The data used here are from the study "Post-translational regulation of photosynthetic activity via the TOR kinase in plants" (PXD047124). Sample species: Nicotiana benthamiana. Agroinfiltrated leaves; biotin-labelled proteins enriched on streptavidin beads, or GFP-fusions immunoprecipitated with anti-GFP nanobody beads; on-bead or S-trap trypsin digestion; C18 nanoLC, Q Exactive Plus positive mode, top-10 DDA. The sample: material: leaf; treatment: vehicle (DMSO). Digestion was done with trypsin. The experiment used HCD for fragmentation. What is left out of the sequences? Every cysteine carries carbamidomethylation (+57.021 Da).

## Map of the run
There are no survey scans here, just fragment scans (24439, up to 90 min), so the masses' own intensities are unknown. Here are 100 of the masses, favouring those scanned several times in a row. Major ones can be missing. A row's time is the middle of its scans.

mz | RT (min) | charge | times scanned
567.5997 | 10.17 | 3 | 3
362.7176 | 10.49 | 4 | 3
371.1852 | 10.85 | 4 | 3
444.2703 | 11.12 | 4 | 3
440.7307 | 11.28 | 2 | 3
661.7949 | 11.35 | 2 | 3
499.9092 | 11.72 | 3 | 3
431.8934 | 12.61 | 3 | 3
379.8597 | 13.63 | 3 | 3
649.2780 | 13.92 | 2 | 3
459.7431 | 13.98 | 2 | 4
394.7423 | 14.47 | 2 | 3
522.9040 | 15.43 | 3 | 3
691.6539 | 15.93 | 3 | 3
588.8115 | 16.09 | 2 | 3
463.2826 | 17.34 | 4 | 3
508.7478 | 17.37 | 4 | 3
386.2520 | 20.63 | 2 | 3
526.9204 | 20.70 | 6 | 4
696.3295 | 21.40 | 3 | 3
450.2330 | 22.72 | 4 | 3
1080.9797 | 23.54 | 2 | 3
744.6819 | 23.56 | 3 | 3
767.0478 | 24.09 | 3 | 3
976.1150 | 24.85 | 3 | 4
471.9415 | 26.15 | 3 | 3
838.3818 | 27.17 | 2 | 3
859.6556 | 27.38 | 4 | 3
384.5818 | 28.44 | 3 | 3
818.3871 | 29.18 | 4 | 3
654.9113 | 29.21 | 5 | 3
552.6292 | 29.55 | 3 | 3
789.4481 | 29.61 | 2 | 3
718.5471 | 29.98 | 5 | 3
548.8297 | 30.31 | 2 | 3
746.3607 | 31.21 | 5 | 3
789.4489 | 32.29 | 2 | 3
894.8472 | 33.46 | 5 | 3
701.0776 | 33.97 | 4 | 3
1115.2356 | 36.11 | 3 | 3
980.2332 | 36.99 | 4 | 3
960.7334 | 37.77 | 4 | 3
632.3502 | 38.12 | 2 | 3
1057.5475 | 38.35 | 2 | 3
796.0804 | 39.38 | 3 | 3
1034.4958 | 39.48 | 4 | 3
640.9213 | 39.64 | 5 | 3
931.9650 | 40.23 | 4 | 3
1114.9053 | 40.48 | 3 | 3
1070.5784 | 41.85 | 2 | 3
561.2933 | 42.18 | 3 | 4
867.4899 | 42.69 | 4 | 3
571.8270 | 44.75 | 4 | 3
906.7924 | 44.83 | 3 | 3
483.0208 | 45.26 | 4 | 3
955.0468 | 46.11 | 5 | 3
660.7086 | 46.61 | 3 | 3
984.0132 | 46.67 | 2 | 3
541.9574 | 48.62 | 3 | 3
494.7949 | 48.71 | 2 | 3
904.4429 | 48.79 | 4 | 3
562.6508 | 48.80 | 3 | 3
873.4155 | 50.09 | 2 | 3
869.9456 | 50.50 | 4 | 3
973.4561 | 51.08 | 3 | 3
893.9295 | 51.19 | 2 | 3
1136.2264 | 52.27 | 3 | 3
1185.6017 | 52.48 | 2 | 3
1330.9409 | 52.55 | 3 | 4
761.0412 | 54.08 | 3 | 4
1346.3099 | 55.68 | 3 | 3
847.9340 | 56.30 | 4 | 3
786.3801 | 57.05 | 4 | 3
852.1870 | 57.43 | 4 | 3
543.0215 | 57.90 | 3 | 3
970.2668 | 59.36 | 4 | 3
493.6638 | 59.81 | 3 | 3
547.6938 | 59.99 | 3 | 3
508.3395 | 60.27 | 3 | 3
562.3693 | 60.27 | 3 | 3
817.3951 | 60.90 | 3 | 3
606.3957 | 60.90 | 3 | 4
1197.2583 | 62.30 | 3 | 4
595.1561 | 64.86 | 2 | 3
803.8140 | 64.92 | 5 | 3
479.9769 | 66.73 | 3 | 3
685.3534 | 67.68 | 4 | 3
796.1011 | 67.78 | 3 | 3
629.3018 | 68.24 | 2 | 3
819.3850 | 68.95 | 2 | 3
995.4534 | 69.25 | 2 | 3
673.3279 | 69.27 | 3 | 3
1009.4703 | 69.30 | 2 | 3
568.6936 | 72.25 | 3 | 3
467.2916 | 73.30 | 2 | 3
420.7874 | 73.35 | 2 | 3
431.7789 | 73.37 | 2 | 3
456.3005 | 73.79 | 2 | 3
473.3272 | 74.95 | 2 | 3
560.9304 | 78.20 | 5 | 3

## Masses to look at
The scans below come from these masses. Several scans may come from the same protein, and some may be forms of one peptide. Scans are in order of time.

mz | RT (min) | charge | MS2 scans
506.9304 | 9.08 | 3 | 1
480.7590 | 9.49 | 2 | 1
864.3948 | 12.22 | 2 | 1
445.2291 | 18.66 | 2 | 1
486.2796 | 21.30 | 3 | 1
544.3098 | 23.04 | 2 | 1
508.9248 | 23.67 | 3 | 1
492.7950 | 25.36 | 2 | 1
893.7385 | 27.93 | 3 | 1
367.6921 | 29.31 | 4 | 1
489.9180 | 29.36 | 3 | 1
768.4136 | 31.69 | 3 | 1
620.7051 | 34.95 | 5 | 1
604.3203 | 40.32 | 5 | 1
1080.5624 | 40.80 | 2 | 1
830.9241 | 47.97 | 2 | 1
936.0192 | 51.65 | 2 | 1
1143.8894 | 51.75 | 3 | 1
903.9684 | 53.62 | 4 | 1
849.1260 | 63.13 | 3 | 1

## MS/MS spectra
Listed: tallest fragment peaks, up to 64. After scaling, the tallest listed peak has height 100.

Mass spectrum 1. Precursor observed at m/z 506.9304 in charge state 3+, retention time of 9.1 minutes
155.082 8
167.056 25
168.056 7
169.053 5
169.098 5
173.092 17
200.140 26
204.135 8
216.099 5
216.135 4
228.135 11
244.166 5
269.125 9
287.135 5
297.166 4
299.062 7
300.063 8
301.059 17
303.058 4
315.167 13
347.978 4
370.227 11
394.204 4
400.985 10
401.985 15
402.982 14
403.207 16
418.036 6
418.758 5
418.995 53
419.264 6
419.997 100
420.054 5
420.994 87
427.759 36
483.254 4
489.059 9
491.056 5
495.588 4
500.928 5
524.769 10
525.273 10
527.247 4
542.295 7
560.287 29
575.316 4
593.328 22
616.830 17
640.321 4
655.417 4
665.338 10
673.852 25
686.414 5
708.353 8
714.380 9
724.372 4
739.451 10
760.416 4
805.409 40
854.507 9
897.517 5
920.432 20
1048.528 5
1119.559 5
Putative peptide: ATNLAKDPDSSSKGK
Assignment confidence: 99%
Source protein: Neurofilament heavy polypeptide isoform X1 (LOC104245078, A0A1U7Y487, Nicotiana sylvestris)
Matched peaks:
155.082 8 b2-H2O
167.056 25 ?
168.056 7 ?
169.053 5 ?
169.098 5 ?
173.092 17 b2
200.140 26 ?
204.135 8 y2
216.099 5 ?
216.135 4 ?
228.135 11 ?
244.166 5 ?
269.125 9 b3-H2O
287.135 5 b3
297.166 4 y6++
299.062 7 ?
300.063 8 ?
301.059 17 ?
303.058 4 ?
315.167 13 int(AKD)
347.978 4 ?
370.227 11 ?
394.204 4 y8-H2O++
400.985 10 ?
401.985 15 ?
402.982 14 ?
403.207 16 y8++
418.036 6 ?
418.758 5 ?
418.995 53 ?
419.264 6 y4
419.997 100 ?
420.054 5 ?
420.994 87 ?
427.759 36 ?
483.254 4 y14+++
489.059 9 ?
491.056 5 ?
495.588 4 ?
500.928 5 precursor-H2O+++
524.769 10 y10++
525.273 10 y10++ M+1
527.247 4 ?
542.295 7 ?
560.287 29 y11++
575.316 4 y6-H2O
593.328 22 y6
616.830 17 y12++
640.321 4 ?
655.417 4 ?
665.338 10 y13-NH3++
673.852 25 y13++
686.414 5 ?
708.353 8 y7
714.380 9 b7
724.372 4 y14++
739.451 10 ?
760.416 4 ?
805.409 40 y8
854.507 9 ?
897.517 5 ?
920.432 20 y9
1048.528 5 y10
1119.559 5 y11

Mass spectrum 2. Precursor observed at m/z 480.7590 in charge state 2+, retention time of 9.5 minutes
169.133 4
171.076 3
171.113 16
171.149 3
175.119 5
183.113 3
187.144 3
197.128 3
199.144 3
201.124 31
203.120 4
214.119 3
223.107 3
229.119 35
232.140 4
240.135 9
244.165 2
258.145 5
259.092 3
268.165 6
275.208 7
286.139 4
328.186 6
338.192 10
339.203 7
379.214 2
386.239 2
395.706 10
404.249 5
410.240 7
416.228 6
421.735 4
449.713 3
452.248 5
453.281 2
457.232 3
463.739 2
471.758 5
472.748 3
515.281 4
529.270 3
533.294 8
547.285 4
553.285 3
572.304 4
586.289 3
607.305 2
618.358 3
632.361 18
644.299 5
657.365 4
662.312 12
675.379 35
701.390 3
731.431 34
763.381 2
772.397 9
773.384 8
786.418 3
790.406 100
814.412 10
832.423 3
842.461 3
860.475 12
Putative peptide: GIDGSRVEK
Assignment confidence: 99%
Source protein: Serine hydroxymethyltransferase (LOC104246713, A0A1U7YG19, Nicotiana sylvestris)
Matched peaks:
169.133 4 ?
171.076 3 ?
171.113 16 b2
171.149 3 ?
175.119 5 ?
183.113 3 ?
187.144 3 ?
197.128 3 ?
199.144 3 ?
201.124 31 int(ID-CO)
203.120 4 ?
214.119 3 ?
223.107 3 ?
229.119 35 int(ID)
232.140 4 ?
240.135 9 ?
244.165 2 ?
258.145 5 a3
259.092 3 ?
268.165 6 ?
275.208 7 ?
286.139 4 b3
328.186 6 ?
338.192 10 y6++
339.203 7 ?
379.214 2 ?
386.239 2 ?
395.706 10 y7++
404.249 5 ?
410.240 7 ?
416.228 6 ?
421.735 4 ?
449.713 3 ?
452.248 5 y8++
453.281 2 ?
457.232 3 ?
463.739 2 ?
471.758 5 precursor-H2O++
472.748 3 ?
515.281 4 ?
529.270 3 ?
533.294 8 ?
547.285 4 ?
553.285 3 ?
572.304 4 ?
586.289 3 b6
607.305 2 ?
618.358 3 y5
632.361 18 ?
644.299 5 ?
657.365 4 y6-H2O
662.312 12 ?
675.379 35 y6
701.390 3 ?
731.431 34 ?
763.381 2 ?
772.397 9 y7-H2O
773.384 8 y7-NH3
786.418 3 ?
790.406 100 y7
814.412 10 b8
832.423 3 ?
842.461 3 ?
860.475 12 ?

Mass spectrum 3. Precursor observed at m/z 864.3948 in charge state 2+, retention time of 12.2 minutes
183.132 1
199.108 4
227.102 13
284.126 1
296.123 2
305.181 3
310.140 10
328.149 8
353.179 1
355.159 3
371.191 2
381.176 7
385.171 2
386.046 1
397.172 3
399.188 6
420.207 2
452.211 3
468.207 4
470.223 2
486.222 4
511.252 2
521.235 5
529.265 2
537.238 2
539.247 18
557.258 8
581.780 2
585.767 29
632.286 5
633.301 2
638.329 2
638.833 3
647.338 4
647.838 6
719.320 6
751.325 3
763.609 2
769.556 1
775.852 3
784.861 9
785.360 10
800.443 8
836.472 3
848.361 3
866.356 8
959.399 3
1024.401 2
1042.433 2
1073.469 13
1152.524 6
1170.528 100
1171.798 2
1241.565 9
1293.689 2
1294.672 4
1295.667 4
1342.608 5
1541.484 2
Putative peptide: ASPETAPPQESPDDSAK selected as M+1
Assignment confidence: 99%
Source protein: Neurofilament heavy polypeptide isoform X1 (LOC104245078, A0A1U7Y487, Nicotiana sylvestris)
Matched peaks:
183.132 1 ?
199.108 4 int(PE-CO)
227.102 13 int(PE)
284.126 1 ?
296.123 2 ?
305.181 3 y3
310.140 10 int(PET-H2O)
328.149 8 int(PET)
353.179 1 ?
355.159 3 int(PQE)
371.191 2 ?
381.176 7 ?
385.171 2 b4
386.046 1 ?
397.172 3 ?
399.188 6 int(PETA)
420.207 2 y4
452.211 3 int(PPQE)
468.207 4 b5-H2O
470.223 2 ?
486.222 4 b5
511.252 2 ?
521.235 5 ?
529.265 2 a6
537.238 2 y10++
539.247 18 b6-H2O
557.258 8 b6
581.780 2 ?
585.767 29 y11++
632.286 5 y6
633.301 2 ?
638.329 2 ?
638.833 3 ?
647.338 4 ?
647.838 6 ?
719.320 6 y7
751.325 3 ?
763.609 2 ?
769.556 1 ?
775.852 3 y15-H2O++
784.861 9 y15++
785.360 10 y15++ M+1
800.443 8 ?
836.472 3 ?
848.361 3 y8
866.356 8 ?
959.399 3 y9-NH3
1024.401 2 ?
1042.433 2 ?
1073.469 13 y10
1152.524 6 y11-H2O
1170.528 100 y11
1171.798 2 ?
1241.565 9 y12
1293.689 2 ?
1294.672 4 ?
1295.667 4 ?
1342.608 5 y13
1541.484 2 ?

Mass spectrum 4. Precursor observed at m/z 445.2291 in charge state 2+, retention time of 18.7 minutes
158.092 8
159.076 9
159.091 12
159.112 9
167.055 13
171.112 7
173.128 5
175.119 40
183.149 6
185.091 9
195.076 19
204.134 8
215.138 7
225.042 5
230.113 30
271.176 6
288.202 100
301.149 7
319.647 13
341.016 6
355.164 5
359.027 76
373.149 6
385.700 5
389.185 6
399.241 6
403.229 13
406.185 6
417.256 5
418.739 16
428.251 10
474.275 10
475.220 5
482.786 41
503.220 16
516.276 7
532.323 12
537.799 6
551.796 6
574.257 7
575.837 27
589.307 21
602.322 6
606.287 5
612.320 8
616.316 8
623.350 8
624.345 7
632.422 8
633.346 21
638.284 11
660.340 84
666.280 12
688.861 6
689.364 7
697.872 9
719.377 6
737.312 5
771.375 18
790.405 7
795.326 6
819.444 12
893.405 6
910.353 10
Putative peptide: TQAWDIR
Assignment confidence: 98%
Source protein: 50S ribosomal protein 6, chloroplastic (LOC104214333, A0A1U7V7B4, Nicotiana sylvestris)
Matched peaks:
158.092 8 y1-NH3
159.076 9 ?
159.091 12 imm(W)
159.112 9 ?
167.055 13 ?
171.112 7 ?
173.128 5 ?
175.119 40 y1
183.149 6 ?
185.091 9 ?
195.076 19 ?
204.134 8 ?
215.138 7 ?
225.042 5 ?
230.113 30 b2
271.176 6 y2-NH3
288.202 100 y2
301.149 7 b3
319.647 13 ?
341.016 6 ?
355.164 5 ?
359.027 76 ?
373.149 6 int(AWD)
385.700 5 y6-H2O++
389.185 6 ?
399.241 6 ?
403.229 13 y3
406.185 6 ?
417.256 5 ?
418.739 16 ?
428.251 10 ?
474.275 10 ?
475.220 5 ?
482.786 41 ?
503.220 16 ?
516.276 7 ?
532.323 12 ?
537.799 6 ?
551.796 6 ?
574.257 7 ?
575.837 27 ?
589.307 21 y4
602.322 6 ?
606.287 5 ?
612.320 8 ?
616.316 8 ?
623.350 8 ?
624.345 7 ?
632.422 8 ?
633.346 21 ?
638.284 11 ?
660.340 84 y5
666.280 12 ?
688.861 6 ?
689.364 7 ?
697.872 9 ?
719.377 6 ?
737.312 5 ?
771.375 18 y6-NH3
790.405 7 ?
795.326 6 ?
819.444 12 ?
893.405 6 ?
910.353 10 ?

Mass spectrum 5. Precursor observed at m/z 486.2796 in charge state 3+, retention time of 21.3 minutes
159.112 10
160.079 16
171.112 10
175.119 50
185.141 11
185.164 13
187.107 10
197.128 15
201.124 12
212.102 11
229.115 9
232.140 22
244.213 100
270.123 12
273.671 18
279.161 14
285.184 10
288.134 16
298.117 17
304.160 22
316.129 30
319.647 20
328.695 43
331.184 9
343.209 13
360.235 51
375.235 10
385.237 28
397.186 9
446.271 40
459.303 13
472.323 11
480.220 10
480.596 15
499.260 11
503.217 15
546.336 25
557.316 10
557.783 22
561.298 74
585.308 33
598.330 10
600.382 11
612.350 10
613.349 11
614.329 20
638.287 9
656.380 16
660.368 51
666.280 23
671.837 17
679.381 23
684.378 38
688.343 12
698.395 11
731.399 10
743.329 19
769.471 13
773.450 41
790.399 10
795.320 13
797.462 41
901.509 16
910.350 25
Putative peptide: VGGRNTVLVDALSR
Assignment confidence: 70%
Competing matches: VGGRNTVLVDAISR - 30%
I/L variants: identical fragment masses.
Source protein: AGO1-1 (Q2LFC4, Nicotiana benthamiana)
Matched peaks, taking the likeliest candidate:
159.112 10 ?
160.079 16 ?
171.112 10 ?
175.119 50 y1
185.141 11 ?
185.164 13 ?
187.107 10 ?
197.128 15 ?
201.124 12 ?
212.102 11 ?
229.115 9 ?
232.140 22 ?
244.213 100 ?
270.123 12 ?
273.671 18 ?
279.161 14 ?
285.184 10 ?
288.134 16 ?
298.117 17 ?
304.160 22 ?
316.129 30 ?
319.647 20 ?
328.695 43 ?
331.184 9 ?
343.209 13 ?
360.235 51 ?
375.235 10 y3
385.237 28 ?
397.186 9 ?
446.271 40 y4
459.303 13 ?
472.323 11 ?
480.220 10 ?
480.596 15 ?
499.260 11 ?
503.217 15 ?
546.336 25 ?
557.316 10 a6
557.783 22 ?
561.298 74 y5
585.308 33 b6
598.330 10 ?
600.382 11 ?
612.350 10 ?
613.349 11 y11-H2O++
614.329 20 ?
638.287 9 ?
656.380 16 a7
660.368 51 y6
666.280 23 ?
671.837 17 ?
679.381 23 y13++
684.378 38 b7
688.343 12 ?
698.395 11 ?
731.399 10 ?
743.329 19 ?
769.471 13 a8
773.450 41 y7
790.399 10 ?
795.320 13 ?
797.462 41 b8
901.509 16 ?
910.350 25 ?

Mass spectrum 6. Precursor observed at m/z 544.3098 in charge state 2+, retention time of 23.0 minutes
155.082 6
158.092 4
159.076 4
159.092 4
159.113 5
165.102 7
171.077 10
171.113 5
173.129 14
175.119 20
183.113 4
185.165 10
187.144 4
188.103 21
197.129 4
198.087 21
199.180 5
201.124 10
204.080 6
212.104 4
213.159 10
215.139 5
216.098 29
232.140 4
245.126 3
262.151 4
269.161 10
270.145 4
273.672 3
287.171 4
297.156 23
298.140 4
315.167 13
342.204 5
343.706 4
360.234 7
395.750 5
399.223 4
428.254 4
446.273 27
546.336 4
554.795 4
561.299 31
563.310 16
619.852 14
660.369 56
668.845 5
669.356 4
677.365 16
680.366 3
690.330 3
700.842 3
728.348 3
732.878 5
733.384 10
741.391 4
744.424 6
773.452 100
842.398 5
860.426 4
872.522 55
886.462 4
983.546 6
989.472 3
Putative peptide: NTVLVDALSR
Assignment confidence: 70%
Competing matches: NTVLVDAISR - 30%
I/L variants: identical fragment masses.
Source protein: AGO1-1 (Q2LFC4, Nicotiana benthamiana)
Matched peaks, taking the likeliest candidate:
155.082 6 ?
158.092 4 y1-NH3
159.076 4 ?
159.092 4 ?
159.113 5 ?
165.102 7 ?
171.077 10 ?
171.113 5 ?
173.129 14 int(TV-CO)
175.119 20 y1
183.113 4 int(TV-H2O)
185.165 10 int(VL-CO)
187.144 4 ?
188.103 21 a2
197.129 4 ?
198.087 21 b2-H2O
199.180 5 ?
201.124 10 int(TV)
204.080 6 ?
212.104 4 ?
213.159 10 int(VL)
215.139 5 ?
216.098 29 b2
232.140 4 ?
245.126 3 y2-NH3
262.151 4 y2
269.161 10 ?
270.145 4 ?
273.672 3 ?
287.171 4 a3
297.156 23 b3-H2O
298.140 4 b3-NH3
315.167 13 b3
342.204 5 ?
343.706 4 ?
360.234 7 ?
395.750 5 ?
399.223 4 int(LVDA)
428.254 4 b4
446.273 27 y4
546.336 4 ?
554.795 4 ?
561.299 31 y5
563.310 16 ?
619.852 14 ?
660.369 56 y6
668.845 5 ?
669.356 4 ?
677.365 16 ?
680.366 3 ?
690.330 3 ?
700.842 3 ?
728.348 3 ?
732.878 5 ?
733.384 10 ?
741.391 4 ?
744.424 6 ?
773.452 100 y7
842.398 5 ?
860.426 4 ?
872.522 55 y8
886.462 4 ?
983.546 6 ?
989.472 3 ?

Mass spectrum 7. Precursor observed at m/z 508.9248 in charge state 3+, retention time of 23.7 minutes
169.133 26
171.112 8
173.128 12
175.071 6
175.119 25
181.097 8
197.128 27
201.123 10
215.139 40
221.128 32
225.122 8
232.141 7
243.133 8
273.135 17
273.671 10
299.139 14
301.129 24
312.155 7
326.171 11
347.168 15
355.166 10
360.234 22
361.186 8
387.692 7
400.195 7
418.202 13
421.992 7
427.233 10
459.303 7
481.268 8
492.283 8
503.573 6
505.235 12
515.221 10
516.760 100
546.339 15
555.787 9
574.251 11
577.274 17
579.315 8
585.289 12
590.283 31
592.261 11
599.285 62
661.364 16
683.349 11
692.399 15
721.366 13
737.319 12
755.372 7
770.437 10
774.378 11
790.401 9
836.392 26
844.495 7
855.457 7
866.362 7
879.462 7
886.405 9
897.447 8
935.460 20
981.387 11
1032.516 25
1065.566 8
Putative peptide: ELTFPVDERGTMK selected as M+2
Assignment confidence: 99%
Source protein: AGO1-1 (Q2LFC4, Nicotiana benthamiana)
Matched peaks:
169.133 26 ?
171.112 8 ?
173.128 12 ?
175.071 6 ?
175.119 25 ?
181.097 8 y3-H2O++
197.128 27 ?
201.123 10 ?
215.139 40 a2
221.128 32 ?
225.122 8 b2-H2O
232.141 7 ?
243.133 8 b2
273.135 17 ?
273.671 10 ?
299.139 14 ?
301.129 24 ?
312.155 7 int(PVD)
326.171 11 b3-H2O
347.168 15 ?
355.166 10 ?
360.234 22 ?
361.186 8 y6++
387.692 7 ?
400.195 7 ?
418.202 13 ?
421.992 7 ?
427.233 10 ?
459.303 7 ?
481.268 8 ?
492.283 8 ?
503.573 6 ?
505.235 12 ?
515.221 10 ?
516.760 100 y9++
546.339 15 ?
555.787 9 ?
574.251 11 ?
577.274 17 ?
579.315 8 ?
585.289 12 ?
590.283 31 ?
592.261 11 ?
599.285 62 ?
661.364 16 ?
683.349 11 ?
692.399 15 ?
721.366 13 y6
737.319 12 ?
755.372 7 ?
770.437 10 ?
774.378 11 ?
790.401 9 ?
836.392 26 y7
844.495 7 ?
855.457 7 ?
866.362 7 ?
879.462 7 ?
886.405 9 ?
897.447 8 ?
935.460 20 y8
981.387 11 ?
1032.516 25 y9
1065.566 8 ?

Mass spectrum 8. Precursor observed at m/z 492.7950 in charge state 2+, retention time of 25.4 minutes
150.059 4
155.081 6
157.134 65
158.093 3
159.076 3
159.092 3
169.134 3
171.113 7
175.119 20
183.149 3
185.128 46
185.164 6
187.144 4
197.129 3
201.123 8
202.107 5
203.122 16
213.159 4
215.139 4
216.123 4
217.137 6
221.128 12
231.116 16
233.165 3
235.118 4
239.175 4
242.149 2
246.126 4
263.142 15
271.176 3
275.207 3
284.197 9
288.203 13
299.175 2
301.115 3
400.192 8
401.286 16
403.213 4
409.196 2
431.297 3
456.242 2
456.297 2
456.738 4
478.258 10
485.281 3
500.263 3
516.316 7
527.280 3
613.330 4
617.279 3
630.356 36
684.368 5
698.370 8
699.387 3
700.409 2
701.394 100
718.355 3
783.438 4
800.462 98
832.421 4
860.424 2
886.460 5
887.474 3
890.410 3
Putative peptide: ALVANDLLR
Assignment confidence: 99%
Source protein: Neurofilament heavy polypeptide isoform X1 (LOC104245078, A0A1U7Y487, Nicotiana sylvestris)
Matched peaks:
150.059 4 ?
155.081 6 ?
157.134 65 a2
158.093 3 y1-NH3
159.076 3 ?
159.092 3 ?
169.134 3 ?
171.113 7 int(VA)
175.119 20 y1
183.149 3 ?
185.128 46 b2
185.164 6 int(LV-CO)
187.144 4 ?
197.129 3 ?
201.123 8 ?
202.107 5 ?
203.122 16 ?
213.159 4 int(LV)
215.139 4 ?
216.123 4 ?
217.137 6 ?
221.128 12 ?
231.116 16 ?
233.165 3 ?
235.118 4 ?
239.175 4 ?
242.149 2 ?
246.126 4 ?
263.142 15 ?
271.176 3 y2-NH3
275.207 3 ?
284.197 9 b3
288.203 13 y2
299.175 2 ?
301.115 3 int(AND)
400.192 8 ?
401.286 16 y3
403.213 4 ?
409.196 2 ?
431.297 3 ?
456.242 2 int(NDLL)
456.297 2 ?
456.738 4 ?
478.258 10 ?
485.281 3 ?
500.263 3 ?
516.316 7 y4
527.280 3 ?
613.330 4 y5-NH3
617.279 3 ?
630.356 36 y5
684.368 5 y6-NH3
698.370 8 ?
699.387 3 ?
700.409 2 ?
701.394 100 y6
718.355 3 ?
783.438 4 y7-NH3
800.462 98 y7
832.421 4 ?
860.424 2 ?
886.460 5 ?
887.474 3 ?
890.410 3 ?

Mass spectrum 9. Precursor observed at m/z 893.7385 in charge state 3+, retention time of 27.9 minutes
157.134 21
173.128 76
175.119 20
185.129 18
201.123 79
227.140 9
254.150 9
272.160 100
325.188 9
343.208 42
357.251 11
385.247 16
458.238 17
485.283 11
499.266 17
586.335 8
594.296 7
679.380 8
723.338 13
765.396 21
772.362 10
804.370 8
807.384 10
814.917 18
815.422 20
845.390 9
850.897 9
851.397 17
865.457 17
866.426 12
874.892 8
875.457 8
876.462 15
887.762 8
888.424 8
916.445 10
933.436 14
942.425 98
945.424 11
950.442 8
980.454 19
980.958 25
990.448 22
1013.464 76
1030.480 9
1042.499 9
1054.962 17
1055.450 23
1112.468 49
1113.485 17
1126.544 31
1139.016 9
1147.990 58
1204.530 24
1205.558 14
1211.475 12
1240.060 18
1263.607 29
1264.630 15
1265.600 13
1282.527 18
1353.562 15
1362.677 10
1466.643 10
Putative peptide: SLALADEDEEEDVHLAPNSADDAPR
Assignment confidence: 99%
Source protein: Exosome complex exonuclease RRP44 (LOC104211909, A0A1U7V320, Nicotiana sylvestris)
Matched peaks:
157.134 21 int(LA-CO)
173.128 76 a2
175.119 20 y1
185.129 18 int(LA)
201.123 79 b2
227.140 9 ?
254.150 9 b3-H2O
272.160 100 b3
325.188 9 ?
343.208 42 y3
357.251 11 a4
385.247 16 b4
458.238 17 y4
485.283 11 ?
499.266 17 ?
586.335 8 ?
594.296 7 ?
679.380 8 ?
723.338 13 ?
765.396 21 ?
772.362 10 ?
804.370 8 ?
807.384 10 ?
814.917 18 ?
815.422 20 ?
845.390 9 y8
850.897 9 ?
851.397 17 ?
865.457 17 ?
866.426 12 ?
874.892 8 ?
875.457 8 ?
876.462 15 ?
887.762 8 ?
888.424 8 ?
916.445 10 ?
933.436 14 ?
942.425 98 y9
945.424 11 ?
950.442 8 ?
980.454 19 ?
980.958 25 ?
990.448 22 y18++
1013.464 76 y10
1030.480 9 ?
1042.499 9 ?
1054.962 17 y19++
1055.450 23 b10-H2O
1112.468 49 y20++
1113.485 17 ?
1126.544 31 y11
1139.016 9 ?
1147.990 58 y21++
1204.530 24 b23++
1205.558 14 ?
1211.475 12 ?
1240.060 18 y23++
1263.607 29 y12
1264.630 15 ?
1265.600 13 ?
1282.527 18 ?
1353.562 15 ?
1362.677 10 y13
1466.643 10 ?

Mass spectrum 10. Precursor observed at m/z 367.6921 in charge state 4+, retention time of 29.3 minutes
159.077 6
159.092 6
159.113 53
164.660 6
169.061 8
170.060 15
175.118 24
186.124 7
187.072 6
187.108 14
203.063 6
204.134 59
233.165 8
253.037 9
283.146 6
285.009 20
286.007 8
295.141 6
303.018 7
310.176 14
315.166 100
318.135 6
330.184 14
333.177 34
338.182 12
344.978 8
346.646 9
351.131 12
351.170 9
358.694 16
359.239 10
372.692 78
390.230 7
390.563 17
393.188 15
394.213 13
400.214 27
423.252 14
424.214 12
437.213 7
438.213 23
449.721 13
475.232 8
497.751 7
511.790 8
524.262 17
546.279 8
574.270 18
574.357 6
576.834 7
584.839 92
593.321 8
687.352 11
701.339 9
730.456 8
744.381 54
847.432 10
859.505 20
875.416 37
Putative peptide: ADLHHLGMFLEGK
Assignment confidence: 99%
Source protein: a variant or close relative of AGO1-1 (Q2LFC4, Nicotiana benthamiana)
Matched peaks:
159.077 6 a2
159.092 6 ?
159.113 53 ?
164.660 6 ?
169.061 8 b2-H2O
170.060 15 ?
175.118 24 ?
186.124 7 y2-H2O
187.072 6 b2
187.108 14 y2-NH3
203.063 6 ?
204.134 59 y2
233.165 8 ?
253.037 9 ?
283.146 6 ?
285.009 20 ?
286.007 8 ?
295.141 6 ?
303.018 7 ?
310.176 14 ?
315.166 100 y3-H2O
318.135 6 ?
330.184 14 ?
333.177 34 y3
338.182 12 ?
344.978 8 ?
346.646 9 ?
351.131 12 ?
351.170 9 ?
358.694 16 ?
359.239 10 ?
372.692 78 b7++
390.230 7 ?
390.563 17 ?
393.188 15 ?
394.213 13 ?
400.214 27 ?
423.252 14 ?
424.214 12 ?
437.213 7 b4
438.213 23 b8++
449.721 13 ?
475.232 8 ?
497.751 7 ?
511.790 8 ?
524.262 17 ?
546.279 8 a5
574.270 18 b5
574.357 6 ?
576.834 7 ?
584.839 92 ?
593.321 8 y5
687.352 11 b6
701.339 9 ?
730.456 8 ?
744.381 54 b7
847.432 10 ?
859.505 20 ?
875.416 37 b8

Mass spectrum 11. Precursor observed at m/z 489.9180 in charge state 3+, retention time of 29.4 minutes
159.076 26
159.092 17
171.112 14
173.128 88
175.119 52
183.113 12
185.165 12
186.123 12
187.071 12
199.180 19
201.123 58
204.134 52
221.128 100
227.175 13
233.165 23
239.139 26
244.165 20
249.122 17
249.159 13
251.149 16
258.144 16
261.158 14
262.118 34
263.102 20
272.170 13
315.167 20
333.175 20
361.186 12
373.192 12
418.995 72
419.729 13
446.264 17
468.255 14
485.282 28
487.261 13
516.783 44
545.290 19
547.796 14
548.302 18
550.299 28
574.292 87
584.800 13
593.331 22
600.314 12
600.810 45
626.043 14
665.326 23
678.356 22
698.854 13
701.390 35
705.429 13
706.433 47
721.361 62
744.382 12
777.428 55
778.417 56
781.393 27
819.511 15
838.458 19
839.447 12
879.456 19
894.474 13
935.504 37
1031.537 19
The same neutral mass as scan 10, at another charge and at about the same time. The peaks in common include scan 10's b2, b7, y2, y3 and y5.
Putative peptide: ADLHHLGMFLEGK
Assignment confidence: 99%
Source protein: a variant or close relative of AGO1-1 (Q2LFC4, Nicotiana benthamiana)
Matched peaks:
159.076 26 a2
159.092 17 ?
171.112 14 ?
173.128 88 ?
175.119 52 ?
183.113 12 ?
185.165 12 ?
186.123 12 y2-H2O
187.071 12 b2
199.180 19 ?
201.123 58 ?
204.134 52 y2
221.128 100 ?
227.175 13 ?
233.165 23 ?
239.139 26 ?
244.165 20 ?
249.122 17 ?
249.159 13 ?
251.149 16 ?
258.144 16 ?
261.158 14 ?
262.118 34 ?
263.102 20 ?
272.170 13 ?
315.167 20 y3-H2O
333.175 20 y3
361.186 12 ?
373.192 12 ?
418.995 72 ?
419.729 13 ?
446.264 17 y4
468.255 14 ?
485.282 28 ?
487.261 13 ?
516.783 44 ?
545.290 19 ?
547.796 14 ?
548.302 18 ?
550.299 28 ?
574.292 87 ?
584.800 13 y10++
593.331 22 y5
600.314 12 ?
600.810 45 ?
626.043 14 ?
665.326 23 ?
678.356 22 ?
698.854 13 y12++
701.390 35 ?
705.429 13 ?
706.433 47 ?
721.361 62 ?
744.382 12 b7
777.428 55 ?
778.417 56 ?
781.393 27 y7
819.511 15 ?
838.458 19 ?
839.447 12 ?
879.456 19 ?
894.474 13 y8
935.504 37 ?
1031.537 19 y9

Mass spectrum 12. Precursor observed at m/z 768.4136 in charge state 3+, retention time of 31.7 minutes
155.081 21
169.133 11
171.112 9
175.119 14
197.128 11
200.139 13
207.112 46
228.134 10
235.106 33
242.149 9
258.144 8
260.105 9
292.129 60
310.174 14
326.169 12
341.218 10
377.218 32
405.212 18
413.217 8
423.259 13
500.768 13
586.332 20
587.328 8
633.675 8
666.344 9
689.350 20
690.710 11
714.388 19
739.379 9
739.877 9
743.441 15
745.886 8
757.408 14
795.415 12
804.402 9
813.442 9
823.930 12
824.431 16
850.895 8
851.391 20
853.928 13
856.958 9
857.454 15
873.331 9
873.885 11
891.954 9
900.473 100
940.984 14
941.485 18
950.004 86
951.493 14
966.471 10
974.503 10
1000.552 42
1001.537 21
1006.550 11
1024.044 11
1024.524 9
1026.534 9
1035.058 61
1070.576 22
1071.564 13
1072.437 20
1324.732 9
Putative peptide: YAGLVSAQAHRQELIQDLYK
Assignment confidence: 99%
Source protein: AGO1-1 (Q2LFC4, Nicotiana benthamiana)
Matched peaks:
155.081 21 ?
169.133 11 ?
171.112 9 int(GL)
175.119 14 ?
197.128 11 ?
200.139 13 ?
207.112 46 a2
228.134 10 ?
235.106 33 b2
242.149 9 int(IQ)
258.144 8 int(VSA)
260.105 9 ?
292.129 60 b3
310.174 14 y2
326.169 12 ?
341.218 10 int(AGLV)
377.218 32 a4
405.212 18 b4
413.217 8 ?
423.259 13 y3
500.768 13 ?
586.332 20 ?
587.328 8 ?
633.675 8 ?
666.344 9 y5
689.350 20 ?
690.710 11 ?
714.388 19 ?
739.379 9 ?
739.877 9 ?
743.441 15 ?
745.886 8 ?
757.408 14 y12++
795.415 12 ?
804.402 9 ?
813.442 9 ?
823.930 12 ?
824.431 16 ?
850.895 8 ?
851.391 20 ?
853.928 13 ?
856.958 9 y14++
857.454 15 y14++ M+1
873.331 9 ?
873.885 11 ?
891.954 9 y15-NH3++
900.473 100 y15++
940.984 14 b17++
941.485 18 y16-NH3++
950.004 86 y16++
951.493 14 ?
966.471 10 ?
974.503 10 ?
1000.552 42 ?
1001.537 21 ?
1006.550 11 y17++
1024.044 11 ?
1024.524 9 ?
1026.534 9 y18-NH3++
1035.058 61 y18++
1070.576 22 y19++
1071.564 13 ?
1072.437 20 ?
1324.732 9 ?

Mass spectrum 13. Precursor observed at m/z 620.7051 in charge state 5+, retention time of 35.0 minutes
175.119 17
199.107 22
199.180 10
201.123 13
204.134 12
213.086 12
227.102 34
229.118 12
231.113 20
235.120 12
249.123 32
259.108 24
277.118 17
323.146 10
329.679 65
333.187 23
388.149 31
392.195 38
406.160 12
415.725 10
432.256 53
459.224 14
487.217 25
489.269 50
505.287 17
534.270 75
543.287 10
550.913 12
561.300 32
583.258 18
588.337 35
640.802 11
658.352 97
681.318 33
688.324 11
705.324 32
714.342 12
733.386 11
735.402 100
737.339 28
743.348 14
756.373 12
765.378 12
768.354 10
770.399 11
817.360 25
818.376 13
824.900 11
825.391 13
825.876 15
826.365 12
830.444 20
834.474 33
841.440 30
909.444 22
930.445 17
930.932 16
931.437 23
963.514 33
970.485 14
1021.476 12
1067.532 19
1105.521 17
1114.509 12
Putative peptide: ANHFFAELPDKDLHQYDVSITPEVASR
Assignment confidence: 90%
Source protein: AGO1-1 (Q2LFC4, Nicotiana benthamiana)
Matched peaks:
175.119 17 y1
199.107 22 ?
199.180 10 ?
201.123 13 ?
204.134 12 ?
213.086 12 ?
227.102 34 ?
229.118 12 ?
231.113 20 ?
235.120 12 ?
249.123 32 ?
259.108 24 ?
277.118 17 ?
323.146 10 b3
329.679 65 y6++
333.187 23 y3
388.149 31 ?
392.195 38 ?
406.160 12 ?
415.725 10 ?
432.256 53 y4
459.224 14 ?
487.217 25 ?
489.269 50 ?
505.287 17 ?
534.270 75 ?
543.287 10 y5-H2O
550.913 12 ?
561.300 32 y5
583.258 18 ?
588.337 35 ?
640.802 11 ?
658.352 97 y6
681.318 33 b17+++
688.324 11 b6
705.324 32 ?
714.342 12 b18+++
733.386 11 ?
735.402 100 ?
737.339 28 ?
743.348 14 b19+++
756.373 12 ?
765.378 12 ?
768.354 10 ?
770.399 11 ?
817.360 25 b7
818.376 13 ?
824.900 11 ?
825.391 13 ?
825.876 15 ?
826.365 12 ?
830.444 20 ?
834.474 33 ?
841.440 30 ?
909.444 22 ?
930.445 17 b8
930.932 16 ?
931.437 23 ?
963.514 33 ?
970.485 14 y17-H2O++
1021.476 12 b17++
1067.532 19 ?
1105.521 17 b19-H2O++
1114.509 12 b19++

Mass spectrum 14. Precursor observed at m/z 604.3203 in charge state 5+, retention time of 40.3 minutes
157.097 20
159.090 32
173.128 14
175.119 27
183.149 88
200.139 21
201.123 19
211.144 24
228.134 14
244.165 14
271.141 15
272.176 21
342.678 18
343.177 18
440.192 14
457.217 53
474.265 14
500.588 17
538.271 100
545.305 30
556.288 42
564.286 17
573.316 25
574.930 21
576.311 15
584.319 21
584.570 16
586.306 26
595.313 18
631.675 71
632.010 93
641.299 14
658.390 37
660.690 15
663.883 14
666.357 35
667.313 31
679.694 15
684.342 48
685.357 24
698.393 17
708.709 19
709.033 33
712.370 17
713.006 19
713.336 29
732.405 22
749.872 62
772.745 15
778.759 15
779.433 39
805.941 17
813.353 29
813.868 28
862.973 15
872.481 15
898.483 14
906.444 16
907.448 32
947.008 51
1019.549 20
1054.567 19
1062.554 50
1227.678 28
Putative peptide: WGVNVQPLSGSPANFHVYTALLKPHER
Assignment confidence: 99%
Source protein: Serine hydroxymethyltransferase (LOC104246713, A0A1U7YG19, Nicotiana sylvestris)
Matched peaks:
157.097 20 int(GV)
159.090 32 imm(W)
173.128 14 int(LS-CO)
175.119 27 y1
183.149 88 int(PL-CO)
200.139 21 int(VQ-CO)
201.123 19 int(LS)
211.144 24 int(PL)
228.134 14 int(VQ)
244.165 14 ?
271.141 15 int(GVN)
272.176 21 ?
342.678 18 ?
343.177 18 b3
440.192 14 b4-NH3
457.217 53 b4
474.265 14 ?
500.588 17 ?
538.271 100 y4
545.305 30 ?
556.288 42 b5
564.286 17 ?
573.316 25 ?
574.930 21 ?
576.311 15 ?
584.319 21 ?
584.570 16 ?
586.306 26 ?
595.313 18 ?
631.675 71 y16+++
632.010 93 y16+++ M+1
641.299 14 ?
658.390 37 ?
660.690 15 y17+++
663.883 14 y11++
666.357 35 y5
667.313 31 b6-NH3
679.694 15 y18+++
684.342 48 b6
685.357 24 ?
698.393 17 ?
708.709 19 y19+++
709.033 33 ?
712.370 17 ?
713.006 19 ?
713.336 29 ?
732.405 22 y12++
749.872 62 ?
772.745 15 ?
778.759 15 y21+++
779.433 39 ?
805.941 17 y13++
813.353 29 ?
813.868 28 ?
862.973 15 y14++
872.481 15 ?
898.483 14 y15++
906.444 16 ?
907.448 32 ?
947.008 51 y16++
1019.549 20 ?
1054.567 19 ?
1062.554 50 y19++
1227.678 28 y10

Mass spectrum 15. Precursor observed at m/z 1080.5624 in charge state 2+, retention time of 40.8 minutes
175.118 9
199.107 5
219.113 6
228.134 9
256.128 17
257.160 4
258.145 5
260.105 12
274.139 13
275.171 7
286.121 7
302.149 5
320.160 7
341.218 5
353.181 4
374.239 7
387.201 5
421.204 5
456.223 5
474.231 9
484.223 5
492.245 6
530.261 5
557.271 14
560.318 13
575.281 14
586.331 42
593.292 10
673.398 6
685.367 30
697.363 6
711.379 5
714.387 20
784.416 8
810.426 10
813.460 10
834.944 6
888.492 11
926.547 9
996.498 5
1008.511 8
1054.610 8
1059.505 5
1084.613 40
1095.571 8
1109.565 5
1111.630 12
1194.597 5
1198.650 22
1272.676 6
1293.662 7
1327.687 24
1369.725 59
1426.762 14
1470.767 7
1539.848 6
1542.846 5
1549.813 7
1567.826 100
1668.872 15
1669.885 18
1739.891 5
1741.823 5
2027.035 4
Putative peptide: SSVFATPTPGMPVSQIWVQK
Assignment confidence: 75%
Matched peaks:
175.118 9 ?
199.107 5 int(TP)
219.113 6 int(FA)
228.134 9 int(VQ)
256.128 17 b3-H2O
257.160 4 y2-H2O
258.145 5 y2-NH3
260.105 12 ?
274.139 13 b3
275.171 7 y2
286.121 7 int(PGM)
302.149 5 int(FAT-H2O)
320.160 7 int(FAT)
341.218 5 ?
353.181 4 int(PTPG)
374.239 7 y3
387.201 5 ?
421.204 5 b4
456.223 5 ?
474.231 9 b5-H2O
484.223 5 int(PTPGM)
492.245 6 b5
530.261 5 ?
557.271 14 ?
560.318 13 y4
575.281 14 b6-H2O
586.331 42 ?
593.292 10 b6
673.398 6 y5
685.367 30 y12++
697.363 6 ?
711.379 5 int(PVSQIW)
714.387 20 ?
784.416 8 y14++
810.426 10 ?
813.460 10 ?
834.944 6 y15++
888.492 11 y7
926.547 9 ?
996.498 5 ?
1008.511 8 ?
1054.610 8 ?
1059.505 5 ?
1084.613 40 y9
1095.571 8 ?
1109.565 5 ?
1111.630 12 ?
1194.597 5 ?
1198.650 22 ?
1272.676 6 y11
1293.662 7 ?
1327.687 24 ?
1369.725 59 y12
1426.762 14 ?
1470.767 7 y13
1539.848 6 ?
1542.846 5 ?
1549.813 7 y14-H2O
1567.826 100 y14
1668.872 15 y15
1669.885 18 y15 M+1
1739.891 5 ?
1741.823 5 ?
2027.035 4 ?

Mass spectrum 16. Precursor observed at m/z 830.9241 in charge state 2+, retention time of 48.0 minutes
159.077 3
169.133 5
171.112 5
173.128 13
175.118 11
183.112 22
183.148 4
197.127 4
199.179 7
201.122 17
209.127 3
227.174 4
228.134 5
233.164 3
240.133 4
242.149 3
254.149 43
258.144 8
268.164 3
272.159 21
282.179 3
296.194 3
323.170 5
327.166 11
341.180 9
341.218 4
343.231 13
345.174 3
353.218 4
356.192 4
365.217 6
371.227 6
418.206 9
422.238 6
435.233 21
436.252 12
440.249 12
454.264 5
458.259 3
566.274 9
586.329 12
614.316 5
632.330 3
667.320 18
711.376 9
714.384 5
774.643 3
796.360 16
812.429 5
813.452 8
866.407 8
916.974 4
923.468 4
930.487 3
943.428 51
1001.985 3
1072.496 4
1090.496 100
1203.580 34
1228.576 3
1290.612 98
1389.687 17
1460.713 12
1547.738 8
Putative peptide: ISAVSIFFETMPYR
Assignment confidence: 99%
Source protein: Serine hydroxymethyltransferase (LOC104246713, A0A1U7YG19, Nicotiana sylvestris)
Matched peaks:
159.077 3 int(SA)
169.133 5 ?
171.112 5 int(AV)
173.128 13 a2
175.118 11 y1
183.112 22 b2-H2O
183.148 4 ?
197.127 4 ?
199.179 7 ?
201.122 17 b2
209.127 3 ?
227.174 4 ?
228.134 5 ?
233.164 3 ?
240.133 4 int(SAV-H2O)
242.149 3 ?
254.149 43 b3-H2O
258.144 8 int(SAV)
268.164 3 ?
272.159 21 b3
282.179 3 ?
296.194 3 ?
323.170 5 ?
327.166 11 ?
341.180 9 ?
341.218 4 ?
343.231 13 a4
345.174 3 int(SAVS)
353.218 4 b4-H2O
356.192 4 ?
365.217 6 ?
371.227 6 b4
418.206 9 y3-NH3
422.238 6 ?
435.233 21 y3
436.252 12 ?
440.249 12 b5-H2O
454.264 5 ?
458.259 3 b5
566.274 9 y4
586.329 12 ?
614.316 5 ?
632.330 3 ?
667.320 18 y5
711.376 9 ?
714.384 5 ?
774.643 3 ?
796.360 16 y6
812.429 5 ?
813.452 8 ?
866.407 8 ?
916.974 4 ?
923.468 4 ?
930.487 3 ?
943.428 51 y7
1001.985 3 ?
1072.496 4 y8-H2O
1090.496 100 y8
1203.580 34 y9
1228.576 3 ?
1290.612 98 y10
1389.687 17 y11
1460.713 12 y12
1547.738 8 y13

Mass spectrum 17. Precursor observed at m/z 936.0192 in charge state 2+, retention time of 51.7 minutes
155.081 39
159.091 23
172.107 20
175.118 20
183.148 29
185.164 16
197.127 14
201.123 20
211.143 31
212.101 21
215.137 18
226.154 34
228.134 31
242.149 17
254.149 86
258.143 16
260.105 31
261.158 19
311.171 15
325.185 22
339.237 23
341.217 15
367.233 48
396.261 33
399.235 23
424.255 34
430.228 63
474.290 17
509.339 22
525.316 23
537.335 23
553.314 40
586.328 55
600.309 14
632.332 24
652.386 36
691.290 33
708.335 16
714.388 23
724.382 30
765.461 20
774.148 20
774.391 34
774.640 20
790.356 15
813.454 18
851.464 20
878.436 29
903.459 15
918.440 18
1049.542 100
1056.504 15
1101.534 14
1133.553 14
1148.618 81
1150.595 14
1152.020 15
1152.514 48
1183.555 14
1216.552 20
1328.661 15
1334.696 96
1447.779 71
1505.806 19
Putative peptide: GLPGVLWVLPDSYIDVK
Assignment confidence: 90%
Source protein: DAG protein, chloroplastic (LOC104224562, A0A1U7W7F2, Nicotiana sylvestris)
Matched peaks:
155.081 39 ?
159.091 23 imm(W)
172.107 20 ?
175.118 20 ?
183.148 29 ?
185.164 16 ?
197.127 14 ?
201.123 20 ?
211.143 31 ?
212.101 21 ?
215.137 18 ?
226.154 34 ?
228.134 31 ?
242.149 17 ?
254.149 86 int(PGV)
258.143 16 ?
260.105 31 ?
261.158 19 ?
311.171 15 ?
325.185 22 b4
339.237 23 ?
341.217 15 ?
367.233 48 int(LPGV)
396.261 33 a5
399.235 23 int(VLW)
424.255 34 b5
430.228 63 ?
474.290 17 y4
509.339 22 a6
525.316 23 ?
537.335 23 b6
553.314 40 int(PGVLW)
586.328 55 ?
600.309 14 ?
632.332 24 ?
652.386 36 ?
691.290 33 int(PDSYID)
708.335 16 ?
714.388 23 ?
724.382 30 y6
765.461 20 ?
774.148 20 ?
774.391 34 ?
774.640 20 ?
790.356 15 ?
813.454 18 ?
851.464 20 ?
878.436 29 ?
903.459 15 ?
918.440 18 y8-H2O
1049.542 100 y9
1056.504 15 ?
1101.534 14 ?
1133.553 14 ?
1148.618 81 y10
1150.595 14 ?
1152.020 15 ?
1152.514 48 ?
1183.555 14 ?
1216.552 20 ?
1328.661 15 ?
1334.696 96 y11
1447.779 71 y12
1505.806 19 ?

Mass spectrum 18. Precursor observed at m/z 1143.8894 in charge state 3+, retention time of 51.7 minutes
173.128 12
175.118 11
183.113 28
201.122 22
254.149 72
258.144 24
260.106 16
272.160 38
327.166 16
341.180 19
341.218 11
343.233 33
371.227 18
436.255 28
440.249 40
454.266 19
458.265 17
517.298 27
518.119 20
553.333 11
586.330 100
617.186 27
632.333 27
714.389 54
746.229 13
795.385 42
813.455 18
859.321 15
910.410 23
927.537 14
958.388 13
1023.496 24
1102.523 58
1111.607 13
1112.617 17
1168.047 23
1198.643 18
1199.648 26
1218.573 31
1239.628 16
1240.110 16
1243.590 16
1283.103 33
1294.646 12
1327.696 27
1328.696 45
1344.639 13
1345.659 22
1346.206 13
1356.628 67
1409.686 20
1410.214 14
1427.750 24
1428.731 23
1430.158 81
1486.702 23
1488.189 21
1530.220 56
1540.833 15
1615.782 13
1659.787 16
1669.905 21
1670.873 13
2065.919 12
Relative to scan 16, the neutral mass is about 1768.81 Da heavier. The peaks in common include scan 16's b2, b3, b4 and b5.
Putative peptide: ISAVSIFFETMPYRLNESTGYIDYDQLEK
Assignment confidence: 99%
Source protein: Serine hydroxymethyltransferase (LOC104246713, A0A1U7YG19, Nicotiana sylvestris)
Matched peaks:
173.128 12 a2
175.118 11 ?
183.113 28 b2-H2O
201.122 22 b2
254.149 72 b3-H2O
258.144 24 y2-H2O
260.106 16 ?
272.160 38 b3
327.166 16 ?
341.180 19 ?
341.218 11 ?
343.233 33 a4
371.227 18 b4
436.255 28 ?
440.249 40 b5-H2O
454.266 19 ?
458.265 17 b5
517.298 27 y4
518.119 20 ?
553.333 11 b6-H2O
586.330 100 ?
617.186 27 ?
632.333 27 y5
714.389 54 ?
746.229 13 ?
795.385 42 y6
813.455 18 ?
859.321 15 ?
910.410 23 y7
927.537 14 ?
958.388 13 ?
1023.496 24 y8
1102.523 58 y18++
1111.607 13 ?
1112.617 17 ?
1168.047 23 y19++
1198.643 18 ?
1199.648 26 ?
1218.573 31 y20++
1239.628 16 ?
1240.110 16 ?
1243.590 16 y10
1283.103 33 y21++
1294.646 12 ?
1327.696 27 ?
1328.696 45 ?
1344.639 13 y11
1345.659 22 ?
1346.206 13 ?
1356.628 67 y22++
1409.686 20 ?
1410.214 14 ?
1427.750 24 ?
1428.731 23 ?
1430.158 81 y23++
1486.702 23 ?
1488.189 21 ?
1530.220 56 y25++
1540.833 15 ?
1615.782 13 ?
1659.787 16 ?
1669.905 21 ?
1670.873 13 ?
2065.919 12 ?

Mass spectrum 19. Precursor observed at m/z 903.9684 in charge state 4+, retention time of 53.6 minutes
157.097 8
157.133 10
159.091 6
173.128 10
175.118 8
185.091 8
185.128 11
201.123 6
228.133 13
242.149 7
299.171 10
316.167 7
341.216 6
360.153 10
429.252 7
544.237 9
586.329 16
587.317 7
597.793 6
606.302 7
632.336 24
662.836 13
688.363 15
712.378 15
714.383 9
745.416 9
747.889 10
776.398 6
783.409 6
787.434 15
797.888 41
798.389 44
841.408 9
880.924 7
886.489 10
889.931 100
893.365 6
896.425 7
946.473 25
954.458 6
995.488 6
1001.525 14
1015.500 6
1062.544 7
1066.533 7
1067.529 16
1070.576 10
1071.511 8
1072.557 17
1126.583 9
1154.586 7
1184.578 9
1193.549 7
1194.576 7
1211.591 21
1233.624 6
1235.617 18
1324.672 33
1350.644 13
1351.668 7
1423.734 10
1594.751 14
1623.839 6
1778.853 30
Putative peptide: AIMLADMAHISGLVAAGVIPSPFDYADVVTTTTHK
Assignment confidence: 99%
Source protein: Serine hydroxymethyltransferase (LOC104246713, A0A1U7YG19, Nicotiana sylvestris)
Matched peaks:
157.097 8 int(GV)
157.133 10 a2
159.091 6 ?
173.128 10 int(IS-CO)
175.118 8 ?
185.091 8 int(PS)
185.128 11 b2
201.123 6 int(IS)
228.133 13 int(AGV)
242.149 7 int(VAA)
299.171 10 int(VAAG)
316.167 7 b3
341.216 6 int(GLVA)
360.153 10 int(PFD)
429.252 7 b4
544.237 9 int(PSPFD)
586.329 16 ?
587.317 7 y5
597.793 6 ?
606.302 7 b12++
632.336 24 ?
662.836 13 b13++
688.363 15 y6
712.378 15 b14++
714.383 9 ?
745.416 9 ?
747.889 10 b15++
776.398 6 ?
783.409 6 b16++
787.434 15 y7
797.888 41 y14++
798.389 44 y14++ M+1
841.408 9 y15++
880.924 7 y16-H2O++
886.489 10 y8
889.931 100 y16++
893.365 6 ?
896.425 7 ?
946.473 25 y17++
954.458 6 b9
995.488 6 ?
1001.525 14 y9
1015.500 6 y19-H2O++
1062.544 7 ?
1066.533 7 ?
1067.529 16 b10
1070.576 10 ?
1071.511 8 ?
1072.557 17 y10
1126.583 9 ?
1154.586 7 b11
1184.578 9 ?
1193.549 7 ?
1194.576 7 ?
1211.591 21 b12
1233.624 6 ?
1235.617 18 y11
1324.672 33 b13
1350.644 13 y12
1351.668 7 ?
1423.734 10 b14
1594.751 14 y14
1623.839 6 ?
1778.853 30 y16

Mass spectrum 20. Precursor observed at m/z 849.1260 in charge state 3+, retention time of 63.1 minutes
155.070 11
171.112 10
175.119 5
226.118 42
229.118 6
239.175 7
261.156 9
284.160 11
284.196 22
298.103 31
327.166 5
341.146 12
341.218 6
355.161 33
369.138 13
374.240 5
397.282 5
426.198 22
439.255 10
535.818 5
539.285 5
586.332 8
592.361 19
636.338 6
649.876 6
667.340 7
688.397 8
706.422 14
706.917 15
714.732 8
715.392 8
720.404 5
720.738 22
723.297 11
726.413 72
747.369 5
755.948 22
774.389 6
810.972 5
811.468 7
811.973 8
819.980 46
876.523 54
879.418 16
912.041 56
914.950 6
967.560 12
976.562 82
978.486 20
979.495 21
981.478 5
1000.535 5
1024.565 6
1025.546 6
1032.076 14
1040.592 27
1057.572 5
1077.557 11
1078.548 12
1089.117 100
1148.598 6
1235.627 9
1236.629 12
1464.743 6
Putative peptide: (pyro)-QADAPQEALQVLDIVLRELPTSR
Assignment confidence: 99%
Source protein: AGO1-1 (Q2LFC4, Nicotiana benthamiana)
Matched peaks:
155.070 11 ?
171.112 10 ?
175.119 5 y1
226.118 42 int(PQ)
229.118 6 int(LD)
239.175 7 ?
261.156 9 ?
284.160 11 ?
284.196 22 ?
298.103 31 b3
327.166 5 ?
341.146 12 a4
341.218 6 int(LQV)
355.161 33 int(PQE)
369.138 13 b4
374.240 5 ?
397.282 5 ?
426.198 22 int(APQE)
439.255 10 ?
535.818 5 y9++
539.285 5 int(PQEAL)
586.332 8 ?
592.361 19 y10++
636.338 6 ?
649.876 6 y11++
667.340 7 int(PQEALQ)
688.397 8 ?
706.422 14 y12++
706.917 15 ?
714.732 8 ?
715.392 8 ?
720.404 5 ?
720.738 22 ?
723.297 11 b7
726.413 72 ?
747.369 5 ?
755.948 22 y13++
774.389 6 ?
810.972 5 y14-H2O++
811.468 7 y14-NH3++
811.973 8 y14-NH3++ M+1
819.980 46 y14++
876.523 54 y15++
879.418 16 ?
912.041 56 y16++
914.950 6 ?
967.560 12 y17-H2O++
976.562 82 y17++
978.486 20 ?
979.495 21 ?
981.478 5 ?
1000.535 5 ?
1024.565 6 ?
1025.546 6 ?
1032.076 14 y18-NH3++
1040.592 27 y18++
1057.572 5 ?
1077.557 11 ?
1078.548 12 ?
1089.117 100 y19++
1148.598 6 ?
1235.627 9 ?
1236.629 12 ?
1464.743 6 ?

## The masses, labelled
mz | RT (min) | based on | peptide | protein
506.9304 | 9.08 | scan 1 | ATNLAKDPDSSSKGK | Neurofilament heavy polypeptide isoform X1 (A0A1U7Y487)
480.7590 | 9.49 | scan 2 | GIDGSRVEK | Serine hydroxymethyltransferase (A0A1U7YG19)
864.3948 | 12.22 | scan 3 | ASPETAPPQESPDDSAK selected as M+1 | Neurofilament heavy polypeptide isoform X1 (A0A1U7Y487)
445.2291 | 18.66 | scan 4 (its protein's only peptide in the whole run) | TQAWDIR | 50S ribosomal protein 6, chloroplastic (A0A1U7V7B4) (rests on one peptide)
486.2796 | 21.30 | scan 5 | VGGRNTVLVDALSR (I or L uncertain) | AGO1-1 (Q2LFC4)
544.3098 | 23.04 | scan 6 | NTVLVDALSR (I or L uncertain) | AGO1-1 (Q2LFC4)
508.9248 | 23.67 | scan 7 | ELTFPVDERGTMK selected as M+2 | AGO1-1 (Q2LFC4)
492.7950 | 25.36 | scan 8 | ALVANDLLR | Neurofilament heavy polypeptide isoform X1 (A0A1U7Y487)
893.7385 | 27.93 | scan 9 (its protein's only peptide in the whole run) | SLALADEDEEEDVHLAPNSADDAPR | Exosome complex exonuclease RRP44 (A0A1U7V320) (rests on one peptide)
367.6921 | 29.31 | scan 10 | ADLHHLGMFLEGK | a variant or close relative of AGO1-1 (Q2LFC4)
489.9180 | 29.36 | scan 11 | ADLHHLGMFLEGK | a variant or close relative of AGO1-1 (Q2LFC4)
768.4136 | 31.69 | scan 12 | YAGLVSAQAHRQELIQDLYK | AGO1-1 (Q2LFC4)
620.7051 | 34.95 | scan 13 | ANHFFAELPDKDLHQYDVSITPEVASR | AGO1-1 (Q2LFC4)
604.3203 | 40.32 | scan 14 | WGVNVQPLSGSPANFHVYTALLKPHER | Serine hydroxymethyltransferase (A0A1U7YG19)
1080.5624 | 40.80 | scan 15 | SSVFATPTPGMPVSQIWVQK (uncertain) | -
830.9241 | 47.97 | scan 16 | ISAVSIFFETMPYR | Serine hydroxymethyltransferase (A0A1U7YG19)
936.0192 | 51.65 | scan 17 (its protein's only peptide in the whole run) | GLPGVLWVLPDSYIDVK | DAG protein, chloroplastic (A0A1U7W7F2) (rests on one peptide)
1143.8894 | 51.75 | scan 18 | ISAVSIFFETMPYRLNESTGYIDYDQLEK | Serine hydroxymethyltransferase (A0A1U7YG19)
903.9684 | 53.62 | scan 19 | AIMLADMAHISGLVAAGVIPSPFDYADVVTTTTHK | Serine hydroxymethyltransferase (A0A1U7YG19)
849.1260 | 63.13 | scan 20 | (pyro)-QADAPQEALQVLDIVLRELPTSR | AGO1-1 (Q2LFC4)

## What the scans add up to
- Scans 1, 3 and 8: 3 peptides of Neurofilament heavy polypeptide isoform X1 (LOC104245078, A0A1U7Y487, Nicotiana sylvestris). These scans cover residues 61-69, 579-595 and 898-912 of its 935 residues.
- Scans 2, 14, 16, 18 and 19: 5 peptides of Serine hydroxymethyltransferase (LOC104246713, A0A1U7YG19, Nicotiana sylvestris). These scans cover residues 141-167, 190-218, 253-287 and 396-404 of its 518 residues.
- Scans 5, 6, 7, 10, 11, 12, 13 and 20: 7 peptides of AGO1-1 (Q2LFC4, Nicotiana benthamiana) or of its close relatives.